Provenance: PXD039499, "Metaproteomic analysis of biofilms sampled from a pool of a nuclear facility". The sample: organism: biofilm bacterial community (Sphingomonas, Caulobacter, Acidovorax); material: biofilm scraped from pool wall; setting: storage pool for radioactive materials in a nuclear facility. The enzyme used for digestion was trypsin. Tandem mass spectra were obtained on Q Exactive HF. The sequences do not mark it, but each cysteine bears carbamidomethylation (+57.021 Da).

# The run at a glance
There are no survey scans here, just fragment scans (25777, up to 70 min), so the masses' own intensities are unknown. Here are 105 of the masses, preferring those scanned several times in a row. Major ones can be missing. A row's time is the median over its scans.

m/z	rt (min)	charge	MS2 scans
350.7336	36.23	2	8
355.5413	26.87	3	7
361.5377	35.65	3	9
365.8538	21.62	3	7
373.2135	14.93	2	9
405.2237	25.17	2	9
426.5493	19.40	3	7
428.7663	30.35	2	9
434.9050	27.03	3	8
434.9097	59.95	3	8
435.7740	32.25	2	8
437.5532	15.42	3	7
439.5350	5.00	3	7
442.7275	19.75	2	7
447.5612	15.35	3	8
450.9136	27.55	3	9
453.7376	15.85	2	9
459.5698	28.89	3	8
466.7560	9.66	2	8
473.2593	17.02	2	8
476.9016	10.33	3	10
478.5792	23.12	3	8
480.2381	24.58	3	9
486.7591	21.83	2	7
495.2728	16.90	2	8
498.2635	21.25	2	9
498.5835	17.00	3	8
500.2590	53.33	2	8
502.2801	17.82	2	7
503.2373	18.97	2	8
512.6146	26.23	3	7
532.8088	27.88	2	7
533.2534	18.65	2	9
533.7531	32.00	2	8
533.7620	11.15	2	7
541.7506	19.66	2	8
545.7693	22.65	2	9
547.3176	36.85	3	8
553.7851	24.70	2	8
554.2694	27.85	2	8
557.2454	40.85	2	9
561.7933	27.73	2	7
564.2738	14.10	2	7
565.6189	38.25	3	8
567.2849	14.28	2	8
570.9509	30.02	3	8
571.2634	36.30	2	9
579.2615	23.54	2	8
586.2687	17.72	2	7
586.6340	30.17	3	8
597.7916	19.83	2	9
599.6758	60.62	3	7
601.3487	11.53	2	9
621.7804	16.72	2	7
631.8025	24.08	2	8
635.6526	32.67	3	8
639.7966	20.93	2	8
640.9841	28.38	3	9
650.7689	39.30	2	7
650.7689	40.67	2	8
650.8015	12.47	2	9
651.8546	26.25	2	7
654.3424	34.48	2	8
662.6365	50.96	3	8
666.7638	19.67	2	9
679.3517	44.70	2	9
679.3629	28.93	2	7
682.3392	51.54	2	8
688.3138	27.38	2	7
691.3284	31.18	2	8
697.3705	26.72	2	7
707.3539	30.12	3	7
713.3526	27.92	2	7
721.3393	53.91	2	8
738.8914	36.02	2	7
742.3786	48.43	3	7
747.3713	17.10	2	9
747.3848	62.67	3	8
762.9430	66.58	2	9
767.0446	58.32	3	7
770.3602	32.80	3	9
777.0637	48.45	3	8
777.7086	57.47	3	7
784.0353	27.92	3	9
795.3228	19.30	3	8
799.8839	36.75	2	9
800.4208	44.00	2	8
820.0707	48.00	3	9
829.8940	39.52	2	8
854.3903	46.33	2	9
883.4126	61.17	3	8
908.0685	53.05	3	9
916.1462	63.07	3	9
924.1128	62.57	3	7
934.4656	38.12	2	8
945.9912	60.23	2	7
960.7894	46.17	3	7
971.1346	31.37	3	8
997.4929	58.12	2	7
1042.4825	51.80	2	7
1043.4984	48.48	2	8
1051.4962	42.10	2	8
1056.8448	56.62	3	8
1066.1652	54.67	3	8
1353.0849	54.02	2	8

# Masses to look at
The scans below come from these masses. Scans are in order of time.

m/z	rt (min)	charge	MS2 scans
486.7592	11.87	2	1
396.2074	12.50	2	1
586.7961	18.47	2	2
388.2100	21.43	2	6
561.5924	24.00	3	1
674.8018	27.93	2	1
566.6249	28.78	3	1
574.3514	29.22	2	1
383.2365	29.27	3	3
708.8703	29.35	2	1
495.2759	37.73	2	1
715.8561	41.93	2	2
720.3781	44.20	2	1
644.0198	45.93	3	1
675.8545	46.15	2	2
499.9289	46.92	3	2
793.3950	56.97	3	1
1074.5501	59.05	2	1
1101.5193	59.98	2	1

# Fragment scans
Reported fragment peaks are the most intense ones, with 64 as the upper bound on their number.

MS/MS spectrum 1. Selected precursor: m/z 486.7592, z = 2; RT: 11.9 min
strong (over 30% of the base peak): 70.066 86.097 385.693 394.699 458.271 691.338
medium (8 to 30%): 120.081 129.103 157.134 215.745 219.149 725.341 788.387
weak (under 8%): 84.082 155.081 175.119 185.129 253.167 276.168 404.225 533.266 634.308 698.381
Assigned peaks: y1 +R at 175.119, y4 +SAA at 404.225, y5 +E at 533.266, y6 +T at 634.308, y7 +G at 691.338, y8 +P at 788.387, y8^2 at 394.699, b2 +IA at 185.129, y8-18^2 at 385.693, a2 at 157.134, int(PG) at 155.081, immonium P at 70.066, immonium L/I at 86.097
ID: IAPGTESAAR
Match probability: 0.99

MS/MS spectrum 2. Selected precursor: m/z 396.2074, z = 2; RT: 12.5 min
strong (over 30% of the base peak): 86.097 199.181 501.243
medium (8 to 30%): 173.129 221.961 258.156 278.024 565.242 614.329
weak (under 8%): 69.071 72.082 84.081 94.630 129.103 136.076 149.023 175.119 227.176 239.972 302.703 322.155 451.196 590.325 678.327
Assigned peaks: y1 +R at 175.119, y2 +M[Oxidation] at 322.155, y5 +DGA at 565.242, y6 +I at 678.327, b2 +LI at 227.176, y2-64 at 258.156, y5-64 at 501.243, y6-64 at 614.329, a2 at 199.181, immonium L/I at 86.097
ID: LIDGAM[Oxidation]R
Match probability: 0.45
Next best: LIDSMGR 0.30; LLGEM[Oxidation]GR 0.20
The fragments do not clearly separate these candidates.

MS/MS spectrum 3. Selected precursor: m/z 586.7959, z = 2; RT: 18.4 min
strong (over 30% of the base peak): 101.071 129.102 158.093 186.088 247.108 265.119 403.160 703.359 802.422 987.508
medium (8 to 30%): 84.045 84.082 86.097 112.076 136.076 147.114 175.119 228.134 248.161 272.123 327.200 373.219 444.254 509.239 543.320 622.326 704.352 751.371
Assigned peaks: y1 +R at 175.119, y3 +PT at 373.219, y4 +A at 444.254, y5 +V at 543.320, y6 +C at 703.359, y7 +V at 802.422, y9 +GQ at 987.508, b2 +NA at 186.088, a2 at 158.093, int(QV) at 228.134, immonium Q-17 at 84.045, immonium Q at 101.071
ID: NAGQVCVAPTR
Match probability: 0.99

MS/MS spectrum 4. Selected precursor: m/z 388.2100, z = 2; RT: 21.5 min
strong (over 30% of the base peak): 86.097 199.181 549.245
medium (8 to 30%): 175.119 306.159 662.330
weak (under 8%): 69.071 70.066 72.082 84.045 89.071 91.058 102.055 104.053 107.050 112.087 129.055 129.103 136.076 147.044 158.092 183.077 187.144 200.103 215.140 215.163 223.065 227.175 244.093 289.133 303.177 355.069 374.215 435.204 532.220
Assigned peaks: y1 +R at 175.119, y2 +M at 306.159, y5 +DGA at 549.245, y6 +I at 662.330, b2 +LI at 227.175, y1-17 at 158.092, y2-17 at 289.133, y5-17 at 532.220, a2 at 199.181, int(DGA) at 244.093, immonium L/I at 86.097, immonium M at 104.053, immonium R-17 at 112.087
ID: LIDGAMR
Match probability: 0.65
Next best: other 0.35

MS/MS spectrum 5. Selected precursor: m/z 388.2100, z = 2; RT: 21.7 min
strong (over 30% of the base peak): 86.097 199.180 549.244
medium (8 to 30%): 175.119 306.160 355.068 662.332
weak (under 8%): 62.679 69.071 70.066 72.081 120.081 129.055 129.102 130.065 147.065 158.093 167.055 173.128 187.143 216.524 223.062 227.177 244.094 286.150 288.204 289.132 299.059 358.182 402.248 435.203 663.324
Assigned peaks: y1 +R at 175.119, y2 +M at 306.160, y5 +DGA at 549.244, y6 +I at 662.332, b2 +LI at 227.177, y1-17 at 158.093, y2-17 at 289.132, a2 at 199.180, int(DGA) at 244.094, immonium L/I at 86.097
ID: LIDGAMR
Match probability: 0.55
Next best: other 0.45

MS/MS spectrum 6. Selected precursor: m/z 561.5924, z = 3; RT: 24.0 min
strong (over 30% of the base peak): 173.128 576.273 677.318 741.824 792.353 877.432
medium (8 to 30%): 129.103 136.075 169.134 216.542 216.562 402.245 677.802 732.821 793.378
Assigned peaks: y4 at 402.245, y10^2 at 576.273, y13^2 +ESD at 741.824, y14^2 +T at 792.353, y13-18^2 at 732.821, a2 at 173.128
ID: VTESDDRDSFEVAGR
Match probability: 0.90

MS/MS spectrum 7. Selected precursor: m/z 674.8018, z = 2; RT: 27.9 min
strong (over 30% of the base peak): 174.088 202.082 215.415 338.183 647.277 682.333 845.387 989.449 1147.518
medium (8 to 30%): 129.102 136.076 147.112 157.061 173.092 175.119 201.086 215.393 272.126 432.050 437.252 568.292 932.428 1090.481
Assigned peaks: y1 +R at 175.119, y2 +Y at 338.183, y3 +V at 437.252, y4 +M at 568.292, y5 +N at 682.333, y6 +Y at 845.387, y7 +S at 932.428, y8 +G at 989.449, y9 +T at 1090.481, y10 +G at 1147.518, b2 +NS at 202.082, a2 at 174.088, immonium Y at 136.076
ID: NSGTGSYNMVYR
Match probability: 0.99

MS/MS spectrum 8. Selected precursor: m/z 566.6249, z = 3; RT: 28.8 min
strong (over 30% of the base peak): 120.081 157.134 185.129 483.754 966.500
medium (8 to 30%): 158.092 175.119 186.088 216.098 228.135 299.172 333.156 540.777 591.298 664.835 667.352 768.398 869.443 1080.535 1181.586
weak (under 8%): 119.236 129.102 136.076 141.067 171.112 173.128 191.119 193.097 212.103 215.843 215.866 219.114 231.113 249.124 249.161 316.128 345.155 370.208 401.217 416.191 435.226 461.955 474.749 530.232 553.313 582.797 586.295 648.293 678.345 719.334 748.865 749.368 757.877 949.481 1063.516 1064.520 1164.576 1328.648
Assigned peaks: y1 +R at 175.119, y4 +SYK at 553.313, y5 +N at 667.352, y6 +T at 768.398, y7 +T at 869.443, y7^2 at 435.226, y8 +P at 966.500, y8^2 at 483.754, y9 +N at 1080.535, y9^2 at 540.777, y10 +T at 1181.586, y10^2 at 591.298, y11 +F at 1328.648, y11^2 at 664.835, b2 +AL at 185.129, b3 +N at 299.172, b4 +A at 370.208, y1-17 at 158.092, y8-17 at 949.481, y8-18^2 at 474.749, y9-17 at 1063.516, y10-17 at 1164.576, y13-17^2 at 748.865, a2 at 157.134, int(NA) at 186.088, int(AF-28) at 191.119, int(NP) at 212.103, int(TN) at 216.098, int(AF) at 219.114, int(LN) at 228.135, int(FT-18) at 231.113, int(FT) at 249.124, int(NAF) at 333.156, immonium F at 120.081, immonium Y at 136.076, y13-17^2 isotope at 749.368
ID: ALNAFTNPTTNSYKR
Match probability: 0.99

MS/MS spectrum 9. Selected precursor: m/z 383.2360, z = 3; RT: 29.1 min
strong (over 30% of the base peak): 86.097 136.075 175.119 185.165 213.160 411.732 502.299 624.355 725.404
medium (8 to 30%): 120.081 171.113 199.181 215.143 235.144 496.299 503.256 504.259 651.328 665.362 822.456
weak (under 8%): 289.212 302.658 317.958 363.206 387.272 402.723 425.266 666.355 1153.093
Assigned peaks: y1 +R at 175.119, y3 +HI at 425.266, y4 +A at 496.299, y5 +Q at 624.355, y6 +T at 725.404, y6^2 at 363.206, y7 +P at 822.456, y7^2 at 411.732, b2 +VL at 213.160, y7-18^2 at 402.723, a2 at 185.165, immonium L/I at 86.097
ID: VLIPTQAHIR
Match probability: 0.99

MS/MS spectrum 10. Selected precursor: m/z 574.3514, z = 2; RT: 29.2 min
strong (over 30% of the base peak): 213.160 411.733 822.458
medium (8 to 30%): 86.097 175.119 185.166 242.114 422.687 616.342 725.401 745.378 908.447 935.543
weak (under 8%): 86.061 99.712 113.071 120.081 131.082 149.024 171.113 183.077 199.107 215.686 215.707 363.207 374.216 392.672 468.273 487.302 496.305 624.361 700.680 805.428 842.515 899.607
Same neutral mass as scan 9, at another charge and at about the same time. Shared peaks include that scan's b2, y1, y5, y6, y6^2, y7 and y7^2.
Assigned peaks: y1 +R at 175.119, y5 at 624.361, y6 +T at 725.401, y6^2 at 363.207, y7 +P at 822.458, y7^2 at 411.733, y8 +I at 935.543, y8^2 at 468.273, b2 +VL at 213.160, y7-17 at 805.428, a2 at 185.166, int(PT-28) at 171.113, int(PT) at 199.107, immonium L/I at 86.097
ID: VLIPTQAHIR
Match probability: 0.99

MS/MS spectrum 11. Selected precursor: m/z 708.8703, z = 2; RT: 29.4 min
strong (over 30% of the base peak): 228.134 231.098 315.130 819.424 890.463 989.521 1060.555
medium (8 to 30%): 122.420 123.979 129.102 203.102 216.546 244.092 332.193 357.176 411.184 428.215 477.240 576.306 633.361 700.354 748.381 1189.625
Assigned peaks: y3 +QGK at 332.193, y6 +TSL at 633.361, y7 +D at 748.381, y8 +A at 819.424, y9 +A at 890.463, y10 +V at 989.521, y11 +A at 1060.555, y12 +E at 1189.625, b2 +LN at 228.134, b3 +E at 357.176, b4 +A at 428.215, y1-18 at 129.102, b4-17 at 411.184, precursor-17^2 at 700.354, int(NE) at 244.092, int(NEA) at 315.130
ID: LNEAVAADTSLQGK
Match probability: 0.99

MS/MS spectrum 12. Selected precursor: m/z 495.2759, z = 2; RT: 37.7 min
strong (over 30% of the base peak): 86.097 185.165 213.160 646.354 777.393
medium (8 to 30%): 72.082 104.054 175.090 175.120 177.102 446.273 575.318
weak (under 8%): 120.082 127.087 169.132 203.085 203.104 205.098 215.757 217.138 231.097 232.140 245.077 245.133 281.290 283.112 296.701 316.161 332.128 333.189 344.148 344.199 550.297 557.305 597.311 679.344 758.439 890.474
Assigned peaks: y1 +R at 175.120, y2 +G at 232.140, y3 +T at 333.189, y4 +L at 446.273, y5 +E at 575.318, y6 +A at 646.354, y7 +M at 777.393, y8 +I at 890.474, b2 +VI at 213.160, b3 +M at 344.199, y3-17 at 316.161, y5-18 at 557.305, a2 at 185.165, int(MA-28) at 175.090, int(MA) at 203.085, int(IM-28) at 217.138, int(IM) at 245.133, int(MAE) at 332.128, immonium V at 72.082, immonium L/I at 86.097, immonium M at 104.054
ID: VIMAELTGR
Match probability: 0.99

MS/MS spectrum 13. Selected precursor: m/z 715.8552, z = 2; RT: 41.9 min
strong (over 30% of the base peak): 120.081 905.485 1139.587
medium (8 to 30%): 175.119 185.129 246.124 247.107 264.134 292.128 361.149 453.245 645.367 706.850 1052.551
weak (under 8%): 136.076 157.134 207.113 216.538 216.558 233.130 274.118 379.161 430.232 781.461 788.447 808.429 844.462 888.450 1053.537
Assigned peaks: y1 +R at 175.119, y6 at 645.367, y7 +Y at 808.429, y8 +P at 905.485, y8^2 at 453.245, y9 +F at 1052.551, y10 +S at 1139.587, b2 +QY at 292.128, b3 +S at 379.161, y8-17 at 888.450, b2-18 at 274.118, b3-18 at 361.149, a2 at 264.134, precursor-18^2 at 706.850, immonium F at 120.081, immonium Y at 136.076
ID: QYSFPYTQAAVR
Match probability: 0.99

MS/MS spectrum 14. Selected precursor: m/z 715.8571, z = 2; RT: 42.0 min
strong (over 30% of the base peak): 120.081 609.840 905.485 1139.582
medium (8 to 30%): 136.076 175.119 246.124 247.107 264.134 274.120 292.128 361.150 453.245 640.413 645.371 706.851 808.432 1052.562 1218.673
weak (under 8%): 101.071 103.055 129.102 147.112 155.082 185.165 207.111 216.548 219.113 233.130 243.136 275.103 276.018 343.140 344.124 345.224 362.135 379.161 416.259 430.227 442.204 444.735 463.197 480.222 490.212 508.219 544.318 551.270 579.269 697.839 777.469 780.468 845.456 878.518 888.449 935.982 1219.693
The same precursor as scan 13 and at about the same time. Shared peaks include that scan's b3, y1, y6, y7, y8, y8^2, y9 and y10.
Assigned peaks: y1 +R at 175.119, y3 +AV at 345.224, y4 +A at 416.259, y5 +Q at 544.318, y6 +T at 645.371, y7 +Y at 808.432, y8 +P at 905.485, y8^2 at 453.245, y9 +F at 1052.562, y10 +S at 1139.582, b2 +QY at 292.128, b3 +S at 379.161, y8-17 at 888.449, y8-17^2 at 444.735, b2-18 at 274.120, b2-17 at 275.103, b3-18 at 361.150, b3-17 at 362.135, b4-18 at 508.219, a1 at 101.071, a2 at 264.134, precursor-18^2 at 706.851, immonium F at 120.081, immonium Y at 136.076
ID: QYSFPYTQAAVR
Match probability: 0.99

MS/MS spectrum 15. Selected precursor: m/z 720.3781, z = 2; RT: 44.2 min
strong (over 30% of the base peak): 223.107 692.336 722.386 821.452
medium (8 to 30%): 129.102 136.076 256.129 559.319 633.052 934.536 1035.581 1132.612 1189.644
Assigned peaks: y5 at 559.319, y6 +Y at 722.386, y7 +V at 821.452, y8 +I at 934.536, y9 +T at 1035.581, a2 at 223.107, int(GPT) at 256.129, immonium Y at 136.076
ID: SYGPTIVYTVSPR
Match probability: 0.50
Next best: SYGPTLVYTVSPR 0.50
The I/L forms fit the peaks equally well.

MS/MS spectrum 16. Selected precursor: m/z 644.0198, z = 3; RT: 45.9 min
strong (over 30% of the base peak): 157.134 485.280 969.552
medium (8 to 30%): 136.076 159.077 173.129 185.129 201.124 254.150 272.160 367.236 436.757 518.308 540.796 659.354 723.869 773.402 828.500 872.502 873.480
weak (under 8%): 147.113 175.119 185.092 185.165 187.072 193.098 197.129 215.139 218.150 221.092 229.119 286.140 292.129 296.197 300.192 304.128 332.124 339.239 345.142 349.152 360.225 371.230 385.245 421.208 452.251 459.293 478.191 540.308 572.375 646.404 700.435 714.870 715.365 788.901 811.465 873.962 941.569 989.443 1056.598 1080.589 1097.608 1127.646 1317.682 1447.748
Assigned peaks: y1 +R at 175.119, y4 +PVF at 518.308, y5 +K at 646.404, y7 +PE at 872.502, y7^2 at 436.757, y8 +P at 969.552, y8^2 at 485.280, y9 +Q at 1097.608, y11 +GY at 1317.682, y11^2 at 659.354, y12^2 +E at 723.869, y13^2 +V at 773.402, b2 +AL at 185.129, b3 +S at 272.160, b4 +L at 385.245, y9-17 at 1080.589, y9-18^2 at 540.308, y9-17^2 at 540.796, y12-18^2 at 714.870, y12-17^2 at 715.365, b3-18 at 254.150, b4-18 at 367.236, a2 at 157.134, int(EG-28) at 159.077, int(LS-28) at 173.129, int(EG) at 187.072, int(GY-28) at 193.098, int(PV) at 197.129, int(LS) at 201.124, int(GY) at 221.092, int(VE) at 229.119, int(VEG) at 286.140, int(YQ) at 292.129, int(SLV) at 300.192, int(GYQ) at 349.152, int(PPEK) at 452.251, int(EGYQ) at 478.191, immonium Y at 136.076
ID: ALSLVEGYQPPEKPVFR
Match probability: 0.99

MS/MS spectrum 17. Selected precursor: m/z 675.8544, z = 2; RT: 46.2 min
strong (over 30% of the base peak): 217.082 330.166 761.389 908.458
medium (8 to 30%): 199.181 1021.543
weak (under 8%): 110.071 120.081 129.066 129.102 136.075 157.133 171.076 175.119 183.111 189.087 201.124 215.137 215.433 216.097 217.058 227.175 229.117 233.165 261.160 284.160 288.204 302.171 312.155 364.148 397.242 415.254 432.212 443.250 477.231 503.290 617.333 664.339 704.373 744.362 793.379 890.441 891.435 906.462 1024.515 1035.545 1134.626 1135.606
Assigned peaks: y1 +R at 175.119, y2 +L at 288.204, y4 +SQ at 503.290, y5 +N at 617.333, y6 +S at 704.373, y7 +G at 761.389, y8 +F at 908.458, y9 +I at 1021.543, y10 +L at 1134.626, b2 +TD at 217.082, b3 +L at 330.166, b4 +I at 443.250, y7-17 at 744.362, y8-18 at 890.441, y8-17 at 891.435, b3-18 at 312.155, a2 at 189.087, a3 at 302.171, a4 at 415.254, int(LI-28) at 199.181, int(DL-28) at 201.124, int(SQ) at 216.097, int(LI) at 227.175, int(DL) at 229.117, int(IF-28) at 233.165, int(IF) at 261.160, immonium F at 120.081
ID: TDLIFGSNSQLR
Match probability: 0.99

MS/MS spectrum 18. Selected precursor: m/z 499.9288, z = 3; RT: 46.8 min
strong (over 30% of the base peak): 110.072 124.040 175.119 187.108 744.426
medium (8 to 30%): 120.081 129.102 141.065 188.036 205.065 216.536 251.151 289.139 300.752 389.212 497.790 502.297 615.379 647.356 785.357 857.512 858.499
Assigned peaks: y1 +R at 175.119, y3 +VD at 389.212, y4 +L at 502.297, y5 +I at 615.379, y6 +E at 744.426, y7 +L at 857.512, y8^2 +H at 497.790, y11^2 +GEL at 647.356, b2 +GM[Oxidation] at 205.065, b2-64 at 141.065, int(LH) at 251.151, immonium H at 110.072
ID: GM[Oxidation]GELHLEILVDR
Match probability: 0.85
Next best: GM[Oxidation]GELHLEIIVDR 0.15
The I/L forms fit the peaks equally well.

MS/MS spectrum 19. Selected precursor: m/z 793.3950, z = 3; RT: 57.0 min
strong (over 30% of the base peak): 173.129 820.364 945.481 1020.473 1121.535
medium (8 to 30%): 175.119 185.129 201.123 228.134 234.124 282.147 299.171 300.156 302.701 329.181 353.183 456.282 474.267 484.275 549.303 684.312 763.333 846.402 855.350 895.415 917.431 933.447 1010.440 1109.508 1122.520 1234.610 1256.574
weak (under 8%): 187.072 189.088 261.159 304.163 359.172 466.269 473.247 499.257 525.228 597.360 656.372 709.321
Assigned peaks: y1 +R at 175.119, y2 +E at 304.163, y4 +AV at 474.267, y6 +CE at 763.333, y7 +G at 820.364, y8 +L at 933.447, y9 +S at 1020.473, y10 +T at 1121.535, y11 +I at 1234.610, b2 +EG at 187.072, b3 +L at 300.156, b5 +AL at 484.275, b6 +I at 597.360, b3-18 at 282.147, b4-18 at 353.183, b5-18 at 466.269, a5 at 456.282, int(SL-28) at 173.129, int(LA) at 185.129, int(TS) at 189.088, int(SL) at 201.123, int(IN) at 228.134
ID: EGLALINGTQM[Oxidation]ITSLGCEAVER
Match probability: 0.99

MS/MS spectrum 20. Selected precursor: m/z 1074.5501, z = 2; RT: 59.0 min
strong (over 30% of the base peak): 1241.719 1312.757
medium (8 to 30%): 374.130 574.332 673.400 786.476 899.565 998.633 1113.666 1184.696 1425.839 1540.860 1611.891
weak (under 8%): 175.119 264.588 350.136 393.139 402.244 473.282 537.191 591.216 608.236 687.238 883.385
Assigned peaks: y1 +R at 175.119, y4 +GVA at 402.244, y5 +A at 473.282, y6 +T at 574.332, y7 +V at 673.400, y8 +I at 786.476, y9 +I at 899.565, y10 +V at 998.633, y11 +D at 1113.666, y12 +A at 1184.696, y13 +G at 1241.719, y14 +A at 1312.757, y15 +I at 1425.839, y16 +D at 1540.860, y17 +A at 1611.891, b4 at 374.130, b5 +Y at 537.191, b6 +A at 608.236, int(DYA) at 350.136, int(NDY) at 393.139
ID: GSNDYADIAGADVIIVTAGVAR
Match probability: 0.99

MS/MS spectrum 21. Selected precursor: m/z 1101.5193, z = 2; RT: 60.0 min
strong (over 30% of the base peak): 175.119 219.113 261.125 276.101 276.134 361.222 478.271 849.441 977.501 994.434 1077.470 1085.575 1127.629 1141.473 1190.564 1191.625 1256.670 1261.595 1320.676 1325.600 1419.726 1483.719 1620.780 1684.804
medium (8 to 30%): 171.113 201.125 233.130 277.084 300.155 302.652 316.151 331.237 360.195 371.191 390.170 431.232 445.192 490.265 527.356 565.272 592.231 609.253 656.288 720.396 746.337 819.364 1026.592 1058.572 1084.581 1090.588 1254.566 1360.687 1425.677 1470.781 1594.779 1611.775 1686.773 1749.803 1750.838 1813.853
Assigned peaks: y1 +R at 175.119, y4 +QFD at 565.272, y8 at 994.434, y9 +M[Oxidation] at 1141.473, y10 +I at 1254.566, y11 +A at 1325.600, y14 +PYV at 1684.804, y15 +E at 1813.853, b2 +AF at 219.113, b3 +G at 276.134, y9-64 at 1077.470, y10-64 at 1190.564, y11-64 at 1261.595, y14-64 at 1620.780, int(GIE) at 300.155, int(PYV) at 360.195, int(PYVA) at 431.232
ID: AFGIEPYVAIM[Oxidation]GGWEQFDR
Match probability: 0.99
Probably co-isolated: SDLEM[Oxidation]QYETLQEELM[Oxidation]ALK (2+, m/z 1102.01): b3 at 316.151, y3 at 331.237, b4 at 445.192, y4 at 478.271, b5 at 592.231, y6 at 720.396, y7 at 849.441, y8 at 977.501, y9 at 1090.588, y10 at 1191.625, y11 at 1320.676

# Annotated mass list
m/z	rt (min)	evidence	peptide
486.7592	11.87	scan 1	IAPGTESAAR
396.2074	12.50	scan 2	LIDGAM[Oxidation]R (only a guess)
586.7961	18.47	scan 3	NAGQVCVAPTR
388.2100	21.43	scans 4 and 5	LIDGAMR (uncertain)
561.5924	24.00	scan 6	VTESDDRDSFEVAGR
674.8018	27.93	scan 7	NSGTGSYNMVYR
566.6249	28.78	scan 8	ALNAFTNPTTNSYKR
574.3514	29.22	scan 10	VLIPTQAHIR
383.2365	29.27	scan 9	VLIPTQAHIR
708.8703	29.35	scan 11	LNEAVAADTSLQGK
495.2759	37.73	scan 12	VIMAELTGR
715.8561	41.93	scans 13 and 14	QYSFPYTQAAVR
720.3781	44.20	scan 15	SYGPTIVYTVSPR (I or L uncertain)
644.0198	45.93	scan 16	ALSLVEGYQPPEKPVFR
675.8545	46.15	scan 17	TDLIFGSNSQLR
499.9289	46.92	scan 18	GM[Oxidation]GELHLEILVDR
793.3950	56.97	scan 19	EGLALINGTQM[Oxidation]ITSLGCEAVER
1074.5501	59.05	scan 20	GSNDYADIAGADVIIVTAGVAR
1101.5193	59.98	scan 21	AFGIEPYVAIM[Oxidation]GGWEQFDR